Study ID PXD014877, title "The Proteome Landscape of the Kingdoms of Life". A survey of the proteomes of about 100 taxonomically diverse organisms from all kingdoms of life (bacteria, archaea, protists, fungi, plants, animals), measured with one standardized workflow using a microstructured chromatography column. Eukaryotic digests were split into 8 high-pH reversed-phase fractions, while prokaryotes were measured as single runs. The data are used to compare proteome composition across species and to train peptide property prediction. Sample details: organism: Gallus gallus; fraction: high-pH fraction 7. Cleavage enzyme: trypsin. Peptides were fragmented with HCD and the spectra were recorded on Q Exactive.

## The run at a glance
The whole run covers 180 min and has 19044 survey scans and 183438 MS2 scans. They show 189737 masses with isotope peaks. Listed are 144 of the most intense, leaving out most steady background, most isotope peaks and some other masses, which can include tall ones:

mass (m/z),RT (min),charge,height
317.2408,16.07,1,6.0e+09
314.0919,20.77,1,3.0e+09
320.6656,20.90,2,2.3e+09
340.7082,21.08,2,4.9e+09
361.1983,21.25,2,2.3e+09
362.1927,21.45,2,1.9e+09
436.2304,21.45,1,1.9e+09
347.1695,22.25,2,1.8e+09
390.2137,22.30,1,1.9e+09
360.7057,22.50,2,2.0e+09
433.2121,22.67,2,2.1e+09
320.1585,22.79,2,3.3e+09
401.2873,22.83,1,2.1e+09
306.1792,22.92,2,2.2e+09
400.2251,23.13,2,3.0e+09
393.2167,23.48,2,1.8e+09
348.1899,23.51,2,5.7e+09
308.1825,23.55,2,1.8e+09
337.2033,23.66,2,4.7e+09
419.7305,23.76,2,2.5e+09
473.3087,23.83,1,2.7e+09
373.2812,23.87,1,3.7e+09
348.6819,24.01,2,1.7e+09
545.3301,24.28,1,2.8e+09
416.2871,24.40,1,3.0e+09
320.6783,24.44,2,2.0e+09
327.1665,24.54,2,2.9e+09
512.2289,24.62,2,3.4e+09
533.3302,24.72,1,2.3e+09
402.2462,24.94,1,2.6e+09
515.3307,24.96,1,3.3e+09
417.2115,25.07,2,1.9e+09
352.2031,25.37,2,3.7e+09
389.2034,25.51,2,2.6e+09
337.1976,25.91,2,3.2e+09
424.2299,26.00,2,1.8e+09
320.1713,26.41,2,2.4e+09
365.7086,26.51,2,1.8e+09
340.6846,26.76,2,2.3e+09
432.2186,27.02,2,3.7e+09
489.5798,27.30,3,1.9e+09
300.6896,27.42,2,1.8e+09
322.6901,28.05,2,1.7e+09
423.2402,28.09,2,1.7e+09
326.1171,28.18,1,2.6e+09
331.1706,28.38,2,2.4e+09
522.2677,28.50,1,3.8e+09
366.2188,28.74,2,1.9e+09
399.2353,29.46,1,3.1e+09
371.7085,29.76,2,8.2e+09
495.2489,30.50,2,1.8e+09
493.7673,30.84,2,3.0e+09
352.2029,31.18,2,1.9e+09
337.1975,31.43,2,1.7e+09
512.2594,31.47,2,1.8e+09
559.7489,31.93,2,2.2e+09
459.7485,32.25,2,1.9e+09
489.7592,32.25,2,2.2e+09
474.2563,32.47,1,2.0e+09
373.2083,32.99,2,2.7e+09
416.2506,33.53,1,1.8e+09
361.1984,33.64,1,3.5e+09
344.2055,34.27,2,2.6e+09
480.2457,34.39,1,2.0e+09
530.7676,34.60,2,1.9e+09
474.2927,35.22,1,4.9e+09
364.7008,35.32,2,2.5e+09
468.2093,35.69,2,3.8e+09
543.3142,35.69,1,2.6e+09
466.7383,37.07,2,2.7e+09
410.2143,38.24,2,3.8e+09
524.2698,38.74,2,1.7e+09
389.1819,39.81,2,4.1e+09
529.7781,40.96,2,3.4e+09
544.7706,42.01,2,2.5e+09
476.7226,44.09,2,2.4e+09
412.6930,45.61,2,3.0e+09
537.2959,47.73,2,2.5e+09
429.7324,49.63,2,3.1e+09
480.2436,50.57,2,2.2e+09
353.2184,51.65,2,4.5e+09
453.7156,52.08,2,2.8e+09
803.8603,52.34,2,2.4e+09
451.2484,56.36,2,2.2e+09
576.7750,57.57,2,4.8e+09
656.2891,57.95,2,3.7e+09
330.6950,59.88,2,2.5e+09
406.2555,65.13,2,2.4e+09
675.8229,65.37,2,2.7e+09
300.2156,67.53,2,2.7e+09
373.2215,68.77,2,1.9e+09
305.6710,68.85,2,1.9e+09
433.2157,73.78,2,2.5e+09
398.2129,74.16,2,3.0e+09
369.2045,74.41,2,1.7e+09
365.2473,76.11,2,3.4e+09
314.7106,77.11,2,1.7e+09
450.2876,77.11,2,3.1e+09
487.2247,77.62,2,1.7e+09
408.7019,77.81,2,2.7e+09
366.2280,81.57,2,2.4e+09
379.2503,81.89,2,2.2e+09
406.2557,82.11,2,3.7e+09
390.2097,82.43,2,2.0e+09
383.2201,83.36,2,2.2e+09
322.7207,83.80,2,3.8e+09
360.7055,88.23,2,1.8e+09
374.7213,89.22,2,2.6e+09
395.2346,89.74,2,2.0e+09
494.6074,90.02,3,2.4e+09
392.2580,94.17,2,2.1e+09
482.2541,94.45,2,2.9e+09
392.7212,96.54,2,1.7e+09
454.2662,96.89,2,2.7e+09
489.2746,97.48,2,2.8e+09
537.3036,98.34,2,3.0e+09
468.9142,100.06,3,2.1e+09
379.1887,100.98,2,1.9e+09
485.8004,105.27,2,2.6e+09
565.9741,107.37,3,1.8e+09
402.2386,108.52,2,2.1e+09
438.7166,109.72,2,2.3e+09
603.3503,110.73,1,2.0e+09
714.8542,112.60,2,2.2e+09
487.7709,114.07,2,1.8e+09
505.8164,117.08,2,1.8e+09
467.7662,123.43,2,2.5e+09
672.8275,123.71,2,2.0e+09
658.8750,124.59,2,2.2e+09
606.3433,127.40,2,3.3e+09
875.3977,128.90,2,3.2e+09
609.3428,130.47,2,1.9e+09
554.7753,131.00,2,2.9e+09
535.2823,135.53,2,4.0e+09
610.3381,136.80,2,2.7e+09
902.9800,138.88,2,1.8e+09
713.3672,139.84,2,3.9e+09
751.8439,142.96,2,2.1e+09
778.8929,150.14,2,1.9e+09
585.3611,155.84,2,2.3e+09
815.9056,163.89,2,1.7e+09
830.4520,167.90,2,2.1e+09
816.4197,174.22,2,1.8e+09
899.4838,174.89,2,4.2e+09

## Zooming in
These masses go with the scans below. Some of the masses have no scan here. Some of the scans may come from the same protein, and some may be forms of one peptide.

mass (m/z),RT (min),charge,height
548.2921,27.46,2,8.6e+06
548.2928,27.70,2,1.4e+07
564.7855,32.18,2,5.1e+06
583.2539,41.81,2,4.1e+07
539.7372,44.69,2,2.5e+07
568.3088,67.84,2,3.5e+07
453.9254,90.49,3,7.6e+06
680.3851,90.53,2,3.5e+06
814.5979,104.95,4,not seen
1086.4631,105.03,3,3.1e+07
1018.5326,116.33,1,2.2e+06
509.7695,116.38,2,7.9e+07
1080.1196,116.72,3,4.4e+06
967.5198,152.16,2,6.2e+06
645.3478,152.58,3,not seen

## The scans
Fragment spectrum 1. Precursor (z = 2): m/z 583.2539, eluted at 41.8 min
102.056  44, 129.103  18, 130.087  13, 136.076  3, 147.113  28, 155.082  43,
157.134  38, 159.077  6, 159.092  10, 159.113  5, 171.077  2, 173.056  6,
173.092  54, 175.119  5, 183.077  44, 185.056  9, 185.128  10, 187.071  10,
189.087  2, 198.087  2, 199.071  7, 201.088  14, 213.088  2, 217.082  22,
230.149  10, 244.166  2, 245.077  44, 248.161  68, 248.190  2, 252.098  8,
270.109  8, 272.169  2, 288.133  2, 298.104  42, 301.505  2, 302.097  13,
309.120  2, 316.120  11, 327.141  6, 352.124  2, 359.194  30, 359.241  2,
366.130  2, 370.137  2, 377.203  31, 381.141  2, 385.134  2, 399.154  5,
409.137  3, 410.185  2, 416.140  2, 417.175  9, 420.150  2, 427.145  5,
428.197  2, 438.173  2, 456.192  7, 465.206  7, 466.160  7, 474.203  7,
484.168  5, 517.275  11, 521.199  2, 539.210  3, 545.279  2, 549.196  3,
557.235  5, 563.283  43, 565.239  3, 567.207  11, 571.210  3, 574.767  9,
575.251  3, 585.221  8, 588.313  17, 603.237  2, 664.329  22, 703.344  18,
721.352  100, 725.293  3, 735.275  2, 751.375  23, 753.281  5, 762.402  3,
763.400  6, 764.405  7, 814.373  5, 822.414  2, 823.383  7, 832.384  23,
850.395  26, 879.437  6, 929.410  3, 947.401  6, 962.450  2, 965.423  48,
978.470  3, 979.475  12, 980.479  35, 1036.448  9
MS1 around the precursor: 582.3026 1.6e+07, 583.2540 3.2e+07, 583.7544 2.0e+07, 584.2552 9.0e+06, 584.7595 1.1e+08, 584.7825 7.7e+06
Candidate peptides:
#1 EADEGTWETK: firm
Protein: Metadherin (MTDH, A0A8V0YA02)
Identified fragments:
y1: 147.113
y2: 248.161
y3: 377.203
y4: 563.283
y5: 664.329
y6: 721.352
y7: 850.395
y8: 965.423
b2: 201.088
y1-H2O: 129.103
y1-NH3: 130.087
y2-H2O: 230.149
y3-H2O: 359.194
y6-H2O: 703.344
y7-H2O: 832.384
b2-H2O: 183.077
b3-H2O: 298.104
b4-H2O: 427.145
b5-H2O: 484.168
b6-H2O: 585.221
a1: 102.056
a2: 173.092
GT internal: 159.077
AD internal: 187.071
DE-CO internal: 217.082
DE internal: 245.077
TW internal: 288.133
DEG internal: 302.097
TWE internal: 417.175
imm W: 159.092

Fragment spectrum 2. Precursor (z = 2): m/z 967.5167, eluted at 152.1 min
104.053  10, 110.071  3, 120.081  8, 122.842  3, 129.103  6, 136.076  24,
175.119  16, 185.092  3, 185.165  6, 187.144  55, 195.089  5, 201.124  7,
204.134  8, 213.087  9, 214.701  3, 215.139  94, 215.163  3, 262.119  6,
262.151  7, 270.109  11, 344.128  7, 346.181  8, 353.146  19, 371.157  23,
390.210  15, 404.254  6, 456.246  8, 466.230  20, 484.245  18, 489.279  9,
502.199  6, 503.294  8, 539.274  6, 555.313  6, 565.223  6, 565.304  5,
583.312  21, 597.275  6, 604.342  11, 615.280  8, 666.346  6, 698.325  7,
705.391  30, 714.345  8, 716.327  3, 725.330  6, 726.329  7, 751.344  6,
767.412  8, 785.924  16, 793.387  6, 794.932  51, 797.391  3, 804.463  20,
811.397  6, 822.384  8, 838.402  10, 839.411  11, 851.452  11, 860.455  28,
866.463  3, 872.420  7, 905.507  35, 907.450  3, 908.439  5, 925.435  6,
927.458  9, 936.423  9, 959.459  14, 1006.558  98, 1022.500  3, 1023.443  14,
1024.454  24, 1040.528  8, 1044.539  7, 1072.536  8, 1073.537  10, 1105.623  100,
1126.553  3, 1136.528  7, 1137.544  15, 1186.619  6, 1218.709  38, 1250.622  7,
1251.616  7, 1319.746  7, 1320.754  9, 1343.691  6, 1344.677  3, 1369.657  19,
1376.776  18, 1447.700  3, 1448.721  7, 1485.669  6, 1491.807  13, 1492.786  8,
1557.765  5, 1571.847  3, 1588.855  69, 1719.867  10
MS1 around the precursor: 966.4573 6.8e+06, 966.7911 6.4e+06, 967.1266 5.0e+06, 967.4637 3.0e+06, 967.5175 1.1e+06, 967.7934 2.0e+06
Candidate peptides:
#1 TIMPDGTIVTTVTTIQSR: firm
Protein: C2CD2 like (C2CD2L, A0A1D5P2C1)
Identified fragments:
y1: 175.119
y2: 262.151
y3: 390.210
y4: 503.294
y5: 604.342
y6: 705.391
y7: 804.463
y8: 905.507
y9: 1006.558
y10: 1105.623
y11: 1218.709
y12: 1319.746
y13: 1376.776
y14: 1491.807
y15: 1588.855
y15²⁺: 794.932
y16²⁺: 860.455
b2: 215.139
b3: 346.181
b6: 615.280
b7: 716.327
y15-H2O²⁺: 785.924
y16-H2O²⁺: 851.452
b6-H2O: 597.275
b7-H2O: 698.325
b8-H2O: 811.397
a2: 187.144
PD-CO internal: 185.092
VT internal: 201.124
PD internal: 213.087
PDG internal: 270.109
MPD internal: 344.128
PDGT internal: 371.157
PDGTIV internal: 583.312
imm M: 104.053
y12 M+1: 1320.754
Looks chimeric with: GHADSVTGLSLSSEGSYLLSNAM(+15.99)DNTVR, 3+, precursor 966.46. Ions: b2 195.089, y4 489.279, y6 751.344, y7 822.384, b9 838.402, b10 925.435, y8 936.423

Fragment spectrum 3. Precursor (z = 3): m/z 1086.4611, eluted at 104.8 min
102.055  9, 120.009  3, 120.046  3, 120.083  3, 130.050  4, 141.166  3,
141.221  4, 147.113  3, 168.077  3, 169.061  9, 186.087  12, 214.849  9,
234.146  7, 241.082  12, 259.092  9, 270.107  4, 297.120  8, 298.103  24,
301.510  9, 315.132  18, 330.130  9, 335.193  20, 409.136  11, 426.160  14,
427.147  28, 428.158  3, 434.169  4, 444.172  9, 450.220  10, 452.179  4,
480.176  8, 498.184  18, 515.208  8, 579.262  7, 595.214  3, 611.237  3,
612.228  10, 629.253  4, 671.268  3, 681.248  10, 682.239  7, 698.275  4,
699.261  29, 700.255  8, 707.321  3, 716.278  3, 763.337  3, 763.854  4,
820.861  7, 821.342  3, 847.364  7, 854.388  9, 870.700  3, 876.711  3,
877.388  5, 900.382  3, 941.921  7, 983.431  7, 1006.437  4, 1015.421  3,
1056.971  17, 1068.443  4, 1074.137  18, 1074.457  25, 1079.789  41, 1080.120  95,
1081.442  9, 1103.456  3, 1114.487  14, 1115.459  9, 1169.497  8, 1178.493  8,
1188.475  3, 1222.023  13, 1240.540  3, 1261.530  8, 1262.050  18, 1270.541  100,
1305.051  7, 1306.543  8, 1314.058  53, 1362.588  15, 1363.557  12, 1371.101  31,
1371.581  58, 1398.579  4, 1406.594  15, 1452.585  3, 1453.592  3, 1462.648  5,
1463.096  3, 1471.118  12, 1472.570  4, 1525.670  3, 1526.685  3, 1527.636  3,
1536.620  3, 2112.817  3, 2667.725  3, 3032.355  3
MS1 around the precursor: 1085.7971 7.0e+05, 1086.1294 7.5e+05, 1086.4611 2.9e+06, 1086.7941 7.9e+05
Candidate peptides:
#1 QGEEANSPSQDTEELDREAGEEFQEDTSK isolated at M+2: firm
Protein: Metadherin (MTDH, A0A8V0YA02)
Identified fragments:
y1: 147.113
y2: 234.146
y3: 335.193
y4: 450.220
y5: 579.262
y6: 707.321
y7: 854.388
y8: 983.431
y10: 1169.497
y11: 1240.540
y13: 1525.670
y13²⁺: 763.337
y14²⁺: 820.861
y15²⁺: 877.388
y16²⁺: 941.921
y17²⁺: 1006.437
y18²⁺: 1056.971
y19²⁺: 1114.487
y20²⁺: 1178.493
y21²⁺: 1222.023
y22²⁺: 1270.541
y23²⁺: 1314.058
y24²⁺: 1371.101
y25²⁺: 1406.594
y26²⁺: 1471.118
b2: 186.087
b3: 315.132
b4: 444.172
b5: 515.208
b6: 629.253
b7: 716.278
b9: 900.382
y22-H2O²⁺: 1261.530
y22-NH3²⁺: 1262.050
y23-H2O²⁺: 1305.051
y24-NH3²⁺: 1362.588
b2-H2O: 168.077
b2-NH3: 169.061
b3-H2O: 297.120
b3-NH3: 298.103
b4-H2O: 426.160
b4-NH3: 427.147
b5-NH3: 498.184
b6-H2O: 611.237
b6-NH3: 612.228
b7-H2O: 698.275
b7-NH3: 699.261
b26-NH3²⁺: 1452.585
precursor-H2O³⁺: 1079.789
precursor-NH3³⁺: 1080.120
EE-H2O internal: 241.082
EE internal: 259.092
EEA internal: 330.130
imm E: 102.055
imm F: 120.083
y13 M+1: 1526.685

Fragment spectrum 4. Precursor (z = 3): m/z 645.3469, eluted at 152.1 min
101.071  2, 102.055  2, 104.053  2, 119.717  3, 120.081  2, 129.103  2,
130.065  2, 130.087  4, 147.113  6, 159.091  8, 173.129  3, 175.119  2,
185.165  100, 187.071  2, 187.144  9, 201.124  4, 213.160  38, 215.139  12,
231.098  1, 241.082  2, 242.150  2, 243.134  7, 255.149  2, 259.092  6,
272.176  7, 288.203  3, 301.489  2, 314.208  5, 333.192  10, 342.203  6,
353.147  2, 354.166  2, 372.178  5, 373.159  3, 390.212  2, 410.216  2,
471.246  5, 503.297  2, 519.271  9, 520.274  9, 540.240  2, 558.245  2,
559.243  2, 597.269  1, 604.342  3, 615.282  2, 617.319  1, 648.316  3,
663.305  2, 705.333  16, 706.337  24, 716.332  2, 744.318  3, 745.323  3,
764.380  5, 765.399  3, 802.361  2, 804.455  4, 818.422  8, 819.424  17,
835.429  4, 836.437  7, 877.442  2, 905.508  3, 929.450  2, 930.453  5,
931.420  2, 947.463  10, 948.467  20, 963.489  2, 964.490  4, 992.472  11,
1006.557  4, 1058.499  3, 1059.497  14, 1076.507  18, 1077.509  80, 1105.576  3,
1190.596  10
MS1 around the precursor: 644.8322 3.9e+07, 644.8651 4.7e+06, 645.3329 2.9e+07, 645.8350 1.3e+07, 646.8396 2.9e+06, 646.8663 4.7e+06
The same neutral mass as scan 2, at another charge and at about the same time. Recurring here: that scan's b7, y1, y3, y4, y5, y7, y8 and y9.
Candidate peptides:
#1 TIMPDGTIVTTVTTIQSR: good
Protein: C2CD2 like (C2CD2L, A0A1D5P2C1)
Identified fragments:
y1: 175.119
y3: 390.212
y4: 503.297
y5: 604.342
y7: 804.455
y8: 905.508
y9: 1006.557
b2: 215.139
b6: 615.282
b7: 716.332
b6-H2O: 597.269
a2: 187.144
imm Q: 101.071
imm M: 104.053

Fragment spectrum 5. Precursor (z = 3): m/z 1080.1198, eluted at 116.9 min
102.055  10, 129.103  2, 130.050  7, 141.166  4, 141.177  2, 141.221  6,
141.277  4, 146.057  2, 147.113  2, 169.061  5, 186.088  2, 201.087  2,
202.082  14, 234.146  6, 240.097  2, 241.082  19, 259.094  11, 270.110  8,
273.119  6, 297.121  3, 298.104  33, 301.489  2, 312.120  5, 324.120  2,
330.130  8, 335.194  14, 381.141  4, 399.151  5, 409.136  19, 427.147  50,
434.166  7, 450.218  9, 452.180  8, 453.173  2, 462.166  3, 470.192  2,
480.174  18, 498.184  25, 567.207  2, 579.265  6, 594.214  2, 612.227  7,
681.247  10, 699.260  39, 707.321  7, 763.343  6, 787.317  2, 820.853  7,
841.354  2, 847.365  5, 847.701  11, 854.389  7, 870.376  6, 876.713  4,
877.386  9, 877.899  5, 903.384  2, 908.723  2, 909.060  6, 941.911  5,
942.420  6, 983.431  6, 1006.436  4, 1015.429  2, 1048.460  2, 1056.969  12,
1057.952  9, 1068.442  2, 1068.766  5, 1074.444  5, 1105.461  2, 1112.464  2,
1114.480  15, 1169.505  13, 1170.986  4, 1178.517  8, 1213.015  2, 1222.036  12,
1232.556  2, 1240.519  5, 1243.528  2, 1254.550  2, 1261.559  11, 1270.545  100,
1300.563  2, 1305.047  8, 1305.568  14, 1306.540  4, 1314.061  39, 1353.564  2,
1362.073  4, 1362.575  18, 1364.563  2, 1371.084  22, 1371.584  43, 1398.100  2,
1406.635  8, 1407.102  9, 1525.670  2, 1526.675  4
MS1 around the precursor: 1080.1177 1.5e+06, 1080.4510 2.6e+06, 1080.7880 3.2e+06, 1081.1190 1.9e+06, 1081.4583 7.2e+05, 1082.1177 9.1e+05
Candidate peptides:
#1 (-17.03)-QGEEANSPSQDTEELDREAGEEFQEDTSK: firm
Protein: Metadherin (MTDH, A0A8V0YA02)
Identified fragments:
y1: 147.113
y2: 234.146
y3: 335.194
y4: 450.218
y5: 579.265
y6: 707.321
y7: 854.389
y8: 983.431
y9: 1112.464
y10: 1169.505
y11: 1240.519
y13: 1525.670
y13²⁺: 763.343
y14²⁺: 820.853
y15²⁺: 877.386
y16²⁺: 941.911
y17²⁺: 1006.436
y18²⁺: 1056.969
y19²⁺: 1114.480
y20²⁺: 1178.517
y21²⁺: 1222.036
y22²⁺: 1270.545
y23²⁺: 1314.061
y24²⁺: 1371.084
b2: 169.061
b3: 298.104
b4: 427.147
b5: 498.184
b6: 612.227
b7: 699.260
y1-H2O: 129.103
y18-NH3²⁺: 1048.460
y19-H2O²⁺: 1105.461
y21-H2O²⁺: 1213.015
y22-H2O²⁺: 1261.559
y23-H2O²⁺: 1305.047
y23-NH3²⁺: 1305.568
y24-H2O²⁺: 1362.073
y24-NH3²⁺: 1362.575
y25-NH3²⁺: 1398.100
b4-H2O: 409.136
b5-H2O: 480.174
b6-H2O: 594.214
b7-H2O: 681.247
a3: 270.110
a4: 399.151
a5: 470.192
precursor-NH3³⁺: 1074.444
AN internal: 186.088
EA internal: 201.087
NS internal: 202.082
EE-H2O internal: 241.082
EE internal: 259.094
ANS internal: 273.119
EEA-H2O internal: 312.120
EEA internal: 330.130
imm E: 102.055
y16²⁺ M+1: 942.420
y24²⁺ M+1: 1371.584

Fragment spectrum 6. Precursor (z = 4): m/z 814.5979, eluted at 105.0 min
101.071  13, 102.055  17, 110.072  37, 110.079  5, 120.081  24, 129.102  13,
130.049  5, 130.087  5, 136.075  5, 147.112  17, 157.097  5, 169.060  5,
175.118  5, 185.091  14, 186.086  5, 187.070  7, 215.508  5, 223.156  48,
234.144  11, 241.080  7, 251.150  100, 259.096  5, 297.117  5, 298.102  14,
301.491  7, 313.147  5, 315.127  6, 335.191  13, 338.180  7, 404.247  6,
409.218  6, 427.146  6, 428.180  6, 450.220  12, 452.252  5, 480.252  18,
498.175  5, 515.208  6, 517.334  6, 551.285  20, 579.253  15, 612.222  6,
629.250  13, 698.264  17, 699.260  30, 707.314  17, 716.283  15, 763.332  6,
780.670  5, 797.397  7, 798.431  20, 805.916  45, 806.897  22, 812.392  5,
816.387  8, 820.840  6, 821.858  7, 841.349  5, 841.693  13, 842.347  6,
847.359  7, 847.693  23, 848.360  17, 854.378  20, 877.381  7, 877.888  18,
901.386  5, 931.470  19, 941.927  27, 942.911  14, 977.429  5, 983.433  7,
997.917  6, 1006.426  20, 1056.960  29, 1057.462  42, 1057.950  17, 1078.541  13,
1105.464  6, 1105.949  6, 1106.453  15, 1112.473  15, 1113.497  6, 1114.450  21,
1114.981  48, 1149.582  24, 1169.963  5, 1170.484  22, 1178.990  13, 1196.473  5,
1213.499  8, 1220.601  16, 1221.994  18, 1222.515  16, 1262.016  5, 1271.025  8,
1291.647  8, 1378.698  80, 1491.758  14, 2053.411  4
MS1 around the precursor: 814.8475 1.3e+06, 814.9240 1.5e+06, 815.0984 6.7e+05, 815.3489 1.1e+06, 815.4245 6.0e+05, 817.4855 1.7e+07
Relative to scan 5, this peptide measures about 17.02 Da heavier. Shared peaks include scan 5's y8, y9, y13²⁺, y14²⁺, y15²⁺, y16²⁺, y17²⁺ and y18²⁺. Shifted by that mass: scan 5's b2 to 186.086, b3 to 315.127, b5 to 515.208, b6 to 629.250, b7 to 716.283.
Candidate peptides:
#1 QGEEANSPSQDTEELDREAGEEFQEDTSK: firm
Protein: Metadherin (MTDH, A0A8V0YA02)
Identified fragments:
y1: 147.112
y2: 234.144
y3: 335.191
y4: 450.220
y5: 579.253
y6: 707.314
y7: 854.378
y8: 983.433
y9: 1112.473
y13²⁺: 763.332
y14²⁺: 820.840
y15²⁺: 877.381
y16²⁺: 941.927
y17²⁺: 1006.426
y18²⁺: 1056.960
y22³⁺: 847.359
b2: 186.086
b3: 315.127
b5: 515.208
b6: 629.250
b7: 716.283
y1-H2O: 129.102
y1-NH3: 130.087
y11-H2O: 1222.515
y17-NH3²⁺: 997.917
y19-H2O²⁺: 1105.464
y19-NH3²⁺: 1105.949
y21-NH3²⁺: 1213.499
y22-NH3²⁺: 1262.016
b2-NH3: 169.060
b3-H2O: 297.117
b3-NH3: 298.102
b4-NH3: 427.146
b5-NH3: 498.175
b6-NH3: 612.222
b7-H2O: 698.264
b7-NH3: 699.260
a1: 101.071
PSQ internal: 313.147
imm E: 102.055
imm F: 120.081
y18²⁺ M+1: 1057.462
y19-NH3²⁺ M+1: 1106.453

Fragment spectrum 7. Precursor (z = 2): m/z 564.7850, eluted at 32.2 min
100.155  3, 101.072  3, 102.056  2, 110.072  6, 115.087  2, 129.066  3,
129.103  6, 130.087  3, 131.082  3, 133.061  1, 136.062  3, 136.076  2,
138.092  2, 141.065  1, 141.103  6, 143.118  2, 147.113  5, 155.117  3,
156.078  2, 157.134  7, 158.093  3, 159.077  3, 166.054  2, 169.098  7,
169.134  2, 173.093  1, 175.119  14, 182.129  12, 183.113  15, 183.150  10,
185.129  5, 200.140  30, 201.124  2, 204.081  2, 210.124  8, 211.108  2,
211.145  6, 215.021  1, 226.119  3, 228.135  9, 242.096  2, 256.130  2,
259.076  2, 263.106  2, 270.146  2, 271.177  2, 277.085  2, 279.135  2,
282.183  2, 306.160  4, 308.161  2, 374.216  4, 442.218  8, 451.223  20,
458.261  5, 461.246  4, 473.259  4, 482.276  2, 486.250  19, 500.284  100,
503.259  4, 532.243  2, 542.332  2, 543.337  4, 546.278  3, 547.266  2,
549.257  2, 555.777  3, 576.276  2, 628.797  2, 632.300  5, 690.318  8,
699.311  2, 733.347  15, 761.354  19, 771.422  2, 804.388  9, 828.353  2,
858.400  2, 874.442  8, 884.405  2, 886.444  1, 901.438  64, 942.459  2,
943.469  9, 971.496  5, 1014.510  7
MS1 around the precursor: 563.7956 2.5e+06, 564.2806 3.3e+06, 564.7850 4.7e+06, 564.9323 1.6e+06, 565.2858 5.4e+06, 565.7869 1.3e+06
Candidate peptides:
#1 QVPATEEAGAR: firm
Protein: C2CD2 like (C2CD2L, A0A1D5P2C1)
Identified fragments:
y1: 175.119
y4: 374.216
y5: 503.259
y6: 632.300
y7: 733.347
y8: 804.388
y9: 901.438
y9²⁺: 451.223
b2: 228.135
y1-NH3: 158.093
y9-NH3: 884.405
y9-H2O²⁺: 442.218
b2-H2O: 210.124
b2-NH3: 211.108
b3-NH3: 308.161
a1: 101.072
a2: 200.140
precursor-H2O²⁺: 555.777
PAT internal: 270.146
imm E: 102.056
Looks chimeric with: SAPLANDSQAR, 2+, precursor 565.28. Ions: b2 159.077, b3 256.130, y4 461.246, y5 576.276, y6 690.318, y7 761.354, y8 874.442, y9 971.496

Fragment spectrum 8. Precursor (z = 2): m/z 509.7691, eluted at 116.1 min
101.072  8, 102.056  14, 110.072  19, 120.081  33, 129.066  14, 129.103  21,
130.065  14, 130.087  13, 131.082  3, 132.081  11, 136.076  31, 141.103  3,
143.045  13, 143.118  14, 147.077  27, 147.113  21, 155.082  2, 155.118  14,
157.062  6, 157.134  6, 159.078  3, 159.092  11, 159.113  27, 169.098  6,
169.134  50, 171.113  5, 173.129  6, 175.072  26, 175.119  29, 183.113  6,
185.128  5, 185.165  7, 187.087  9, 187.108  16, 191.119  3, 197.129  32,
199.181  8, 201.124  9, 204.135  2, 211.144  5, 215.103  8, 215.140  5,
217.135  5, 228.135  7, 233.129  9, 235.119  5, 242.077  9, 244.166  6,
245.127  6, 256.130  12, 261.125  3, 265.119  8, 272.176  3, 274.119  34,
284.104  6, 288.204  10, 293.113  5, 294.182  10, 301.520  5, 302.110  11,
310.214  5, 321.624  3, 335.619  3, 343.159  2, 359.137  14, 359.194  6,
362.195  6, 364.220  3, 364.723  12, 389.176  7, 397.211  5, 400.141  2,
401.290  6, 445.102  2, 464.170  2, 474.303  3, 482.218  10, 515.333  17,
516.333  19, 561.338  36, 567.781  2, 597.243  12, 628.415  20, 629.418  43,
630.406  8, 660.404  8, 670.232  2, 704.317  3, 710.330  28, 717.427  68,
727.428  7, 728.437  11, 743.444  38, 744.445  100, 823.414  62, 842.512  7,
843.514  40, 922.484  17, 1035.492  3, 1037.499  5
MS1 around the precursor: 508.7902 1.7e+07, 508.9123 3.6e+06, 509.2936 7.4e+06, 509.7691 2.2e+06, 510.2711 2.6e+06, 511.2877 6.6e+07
Candidate peptides:
#1 DWGVSLVSR: firm
Protein: Metadherin (MTDH, A0A8V0YA02)
Identified fragments:
y1: 175.119
y4: 474.303
y5: 561.338
y6: 660.404
y7: 717.427
b2: 302.110
b3: 359.137
y2-NH3: 245.127
b2-H2O: 284.104
a2: 274.119
imm W: 159.092

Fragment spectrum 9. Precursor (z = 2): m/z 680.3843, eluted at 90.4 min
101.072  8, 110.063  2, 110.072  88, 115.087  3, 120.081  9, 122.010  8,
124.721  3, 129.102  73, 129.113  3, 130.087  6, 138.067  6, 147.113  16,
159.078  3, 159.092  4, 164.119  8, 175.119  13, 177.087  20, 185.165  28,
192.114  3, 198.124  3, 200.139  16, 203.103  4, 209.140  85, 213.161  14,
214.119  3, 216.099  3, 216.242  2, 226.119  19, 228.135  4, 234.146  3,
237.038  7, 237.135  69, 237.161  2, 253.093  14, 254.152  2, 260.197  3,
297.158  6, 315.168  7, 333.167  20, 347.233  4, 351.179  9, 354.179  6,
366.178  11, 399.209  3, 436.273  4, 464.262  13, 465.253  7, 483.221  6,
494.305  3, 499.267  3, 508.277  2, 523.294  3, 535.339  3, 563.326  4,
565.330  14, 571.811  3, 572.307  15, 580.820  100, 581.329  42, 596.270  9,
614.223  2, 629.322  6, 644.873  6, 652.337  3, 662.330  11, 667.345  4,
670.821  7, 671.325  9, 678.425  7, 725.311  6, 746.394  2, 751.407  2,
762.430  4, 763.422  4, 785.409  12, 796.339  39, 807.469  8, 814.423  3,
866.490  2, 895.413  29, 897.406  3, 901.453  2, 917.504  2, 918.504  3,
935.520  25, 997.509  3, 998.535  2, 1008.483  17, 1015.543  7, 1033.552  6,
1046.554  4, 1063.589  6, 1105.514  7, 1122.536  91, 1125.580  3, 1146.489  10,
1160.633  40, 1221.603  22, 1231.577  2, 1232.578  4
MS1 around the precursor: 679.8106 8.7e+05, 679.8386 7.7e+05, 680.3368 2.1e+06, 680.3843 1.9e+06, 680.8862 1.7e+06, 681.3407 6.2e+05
Candidate peptides:
#1 AKPQQEIAFSLK: firm
Protein: Metadherin (MTDH, A0A8V0YA02)
Identified fragments:
y1: 147.113
y2: 260.197
y3: 347.233
y4: 494.305
y5: 565.330
y6: 678.425
y7: 807.469
y8: 935.520
y9: 1063.589
y10: 1160.633
y10²⁺: 580.820
y11²⁺: 644.873
b2: 200.139
b8: 866.490
y1-H2O: 129.102
y1-NH3: 130.087
y8-H2O: 917.504
y8-NH3: 918.504
y9-NH3: 1046.554
y9-H2O²⁺: 523.294
y10-H2O²⁺: 571.811
y10-NH3²⁺: 572.307
b6-NH3²⁺: 333.167
PQQ internal: 354.179
PQQE internal: 483.221
PQQEIA internal: 667.345
imm Q: 101.072
imm F: 120.081

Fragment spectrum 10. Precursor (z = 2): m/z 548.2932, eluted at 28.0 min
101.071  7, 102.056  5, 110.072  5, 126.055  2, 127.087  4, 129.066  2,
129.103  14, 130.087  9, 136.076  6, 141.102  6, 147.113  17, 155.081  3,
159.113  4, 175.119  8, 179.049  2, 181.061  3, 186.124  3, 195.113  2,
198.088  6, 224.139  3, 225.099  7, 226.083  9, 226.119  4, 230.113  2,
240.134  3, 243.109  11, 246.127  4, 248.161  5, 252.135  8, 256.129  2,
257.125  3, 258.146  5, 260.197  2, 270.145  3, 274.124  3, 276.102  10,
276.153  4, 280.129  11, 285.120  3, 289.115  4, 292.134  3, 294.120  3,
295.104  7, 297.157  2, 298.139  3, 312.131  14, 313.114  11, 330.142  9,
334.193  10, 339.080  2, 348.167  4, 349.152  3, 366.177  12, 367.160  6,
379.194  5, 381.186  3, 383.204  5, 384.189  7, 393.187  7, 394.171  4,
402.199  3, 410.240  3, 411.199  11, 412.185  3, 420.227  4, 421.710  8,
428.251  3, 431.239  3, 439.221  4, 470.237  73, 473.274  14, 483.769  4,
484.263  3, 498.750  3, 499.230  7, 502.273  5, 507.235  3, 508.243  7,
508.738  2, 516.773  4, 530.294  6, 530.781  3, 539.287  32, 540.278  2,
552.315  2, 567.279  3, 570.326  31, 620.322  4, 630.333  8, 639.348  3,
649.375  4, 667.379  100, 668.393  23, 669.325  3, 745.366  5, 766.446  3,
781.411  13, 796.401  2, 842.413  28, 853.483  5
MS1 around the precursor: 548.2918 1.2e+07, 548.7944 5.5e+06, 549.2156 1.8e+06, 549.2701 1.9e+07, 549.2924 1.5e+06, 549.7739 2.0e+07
Candidate peptides:
#1 QNSVPPPQTK: firm
Protein: Metadherin (MTDH, A0A8V0YA02)
Identified fragments:
y1: 147.113
y2: 248.161
y4: 473.274
y5: 570.326
y6: 667.379
y6²⁺: 334.193
y7: 766.446
y8: 853.483
y9²⁺: 484.263
b2: 243.109
b3: 330.142
y1-H2O: 129.103
y1-NH3: 130.087
y5-H2O: 552.315
b2-H2O: 225.099
b2-NH3: 226.083
b3-H2O: 312.131
b3-NH3: 313.114
b4-H2O: 411.199
b4-NH3: 412.185
a1: 101.071
precursor-H2O²⁺: 539.287
PP internal: 195.113
PQ internal: 226.119
QT internal: 230.113
PPPQ internal: 420.227

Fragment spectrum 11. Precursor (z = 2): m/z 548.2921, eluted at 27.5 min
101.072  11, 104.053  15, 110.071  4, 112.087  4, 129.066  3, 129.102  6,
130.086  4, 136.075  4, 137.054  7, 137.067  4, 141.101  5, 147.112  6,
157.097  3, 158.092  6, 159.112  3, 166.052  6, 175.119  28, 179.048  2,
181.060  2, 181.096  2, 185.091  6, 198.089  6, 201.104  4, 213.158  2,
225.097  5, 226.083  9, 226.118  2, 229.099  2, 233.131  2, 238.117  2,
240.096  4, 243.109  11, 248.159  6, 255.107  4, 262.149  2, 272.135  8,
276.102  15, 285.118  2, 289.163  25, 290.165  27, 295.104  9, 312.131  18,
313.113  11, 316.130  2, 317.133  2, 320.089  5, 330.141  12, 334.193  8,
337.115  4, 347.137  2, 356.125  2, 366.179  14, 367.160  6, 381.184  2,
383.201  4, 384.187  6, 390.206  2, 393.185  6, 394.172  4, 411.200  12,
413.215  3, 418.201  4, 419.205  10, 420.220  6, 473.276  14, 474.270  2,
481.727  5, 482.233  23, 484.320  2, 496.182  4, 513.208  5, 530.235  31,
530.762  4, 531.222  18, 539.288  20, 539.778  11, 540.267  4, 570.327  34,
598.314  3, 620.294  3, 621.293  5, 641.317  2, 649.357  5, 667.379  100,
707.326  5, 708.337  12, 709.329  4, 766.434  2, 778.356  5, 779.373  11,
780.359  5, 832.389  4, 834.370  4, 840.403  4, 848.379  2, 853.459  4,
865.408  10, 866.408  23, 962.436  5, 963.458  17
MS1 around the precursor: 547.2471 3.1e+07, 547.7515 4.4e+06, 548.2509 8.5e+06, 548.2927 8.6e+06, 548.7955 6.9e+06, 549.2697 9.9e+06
Same precursor as scan 10. Shared peaks include that scan's b2, b3, y1, y2, y4, y5, y6 and y6²⁺.
Candidate peptides:
#1 QNSVPPPQTK: firm
Protein: Metadherin (MTDH, A0A8V0YA02)
Identified fragments:
y1: 147.112
y2: 248.159
y4: 473.276
y5: 570.327
y6: 667.379
y6²⁺: 334.193
b2: 243.109
b3: 330.141
y1-H2O: 129.102
y1-NH3: 130.086
b2-H2O: 225.097
b2-NH3: 226.083
b3-H2O: 312.131
b3-NH3: 313.113
b4-H2O: 411.200
a1: 101.072
precursor-H2O²⁺: 539.288
precursor-NH3²⁺: 539.778

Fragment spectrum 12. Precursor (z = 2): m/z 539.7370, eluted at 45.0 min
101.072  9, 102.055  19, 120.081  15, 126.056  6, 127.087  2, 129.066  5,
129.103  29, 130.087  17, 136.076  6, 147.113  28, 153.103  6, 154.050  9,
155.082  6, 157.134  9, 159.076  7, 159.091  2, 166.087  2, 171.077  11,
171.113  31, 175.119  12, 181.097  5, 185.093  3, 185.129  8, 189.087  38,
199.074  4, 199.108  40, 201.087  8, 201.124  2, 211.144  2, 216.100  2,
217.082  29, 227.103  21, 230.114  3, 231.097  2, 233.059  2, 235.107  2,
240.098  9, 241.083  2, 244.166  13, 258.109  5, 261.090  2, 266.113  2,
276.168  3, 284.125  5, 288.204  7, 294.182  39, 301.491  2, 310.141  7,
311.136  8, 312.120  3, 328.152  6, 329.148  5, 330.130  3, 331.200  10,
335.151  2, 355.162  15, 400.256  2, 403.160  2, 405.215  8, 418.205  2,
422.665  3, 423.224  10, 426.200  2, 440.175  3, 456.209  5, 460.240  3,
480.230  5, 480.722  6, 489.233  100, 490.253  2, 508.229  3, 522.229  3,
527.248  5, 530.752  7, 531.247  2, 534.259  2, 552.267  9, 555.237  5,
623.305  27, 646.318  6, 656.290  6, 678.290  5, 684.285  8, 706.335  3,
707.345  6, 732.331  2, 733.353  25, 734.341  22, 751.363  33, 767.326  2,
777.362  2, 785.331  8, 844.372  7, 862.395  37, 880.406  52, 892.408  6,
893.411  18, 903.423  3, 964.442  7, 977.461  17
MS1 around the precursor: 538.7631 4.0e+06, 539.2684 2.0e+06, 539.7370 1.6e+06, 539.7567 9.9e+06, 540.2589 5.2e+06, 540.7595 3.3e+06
Candidate peptides:
#1 SEESWESPK: firm
Protein: Metadherin (MTDH, A0A8V0YA02)
Identified fragments:
y1: 147.113
y2: 244.166
y3: 331.200
y4: 460.240
y5: 646.318
y6: 733.353
y7: 862.395
b2: 217.082
y1-H2O: 129.103
y1-NH3: 130.087
b2-H2O: 199.074
a2: 189.087
ESW internal: 403.160
imm E: 102.055
imm W: 159.091
Looks chimeric with: TPEQAEEFK, 2+, precursor 539.76. Ions: b2 199.108, y2 294.182, b3 328.152, y3 423.224, b4 456.209, b5 527.248, y4 552.267, y5 623.305, b6 656.290, y6 751.363, b7 785.331, y7 880.406, y8 977.461

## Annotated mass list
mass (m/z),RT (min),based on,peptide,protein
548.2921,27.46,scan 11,QNSVPPPQTK,MTDH
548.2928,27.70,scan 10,QNSVPPPQTK,MTDH
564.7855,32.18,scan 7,QVPATEEAGAR,C2CD2L
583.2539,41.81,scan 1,EADEGTWETK,MTDH
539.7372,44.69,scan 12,SEESWESPK,MTDH
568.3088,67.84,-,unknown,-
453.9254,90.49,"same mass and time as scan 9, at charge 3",AKPQQEIAFSLK,MTDH
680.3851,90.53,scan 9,AKPQQEIAFSLK,MTDH
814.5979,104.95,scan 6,QGEEANSPSQDTEELDREAGEEFQEDTSK,MTDH
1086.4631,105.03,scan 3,QGEEANSPSQDTEELDREAGEEFQEDTSK isolated at M+2,MTDH
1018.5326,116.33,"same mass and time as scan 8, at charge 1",DWGVSLVSR,MTDH
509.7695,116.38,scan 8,DWGVSLVSR,MTDH
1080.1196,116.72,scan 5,(-17.03)-QGEEANSPSQDTEELDREAGEEFQEDTSK,MTDH
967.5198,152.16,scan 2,TIMPDGTIVTTVTTIQSR,C2CD2L
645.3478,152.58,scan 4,TIMPDGTIVTTVTTIQSR,C2CD2L

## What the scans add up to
- Scans 1, 3, 5, 6, 8, 9, 10, 11 and 12: 6 peptides of Metadherin (MTDH, A0A8V0YA02). These scans cover residues 190-199, 341-349, 496-536 and 590-608 of its 620 residues.
- Scans 2, 4 and 7: 2 peptides of C2CD2 like (C2CD2L, A0A1D5P2C1). These scans cover residues 40-50 and 407-424 of its 680 residues.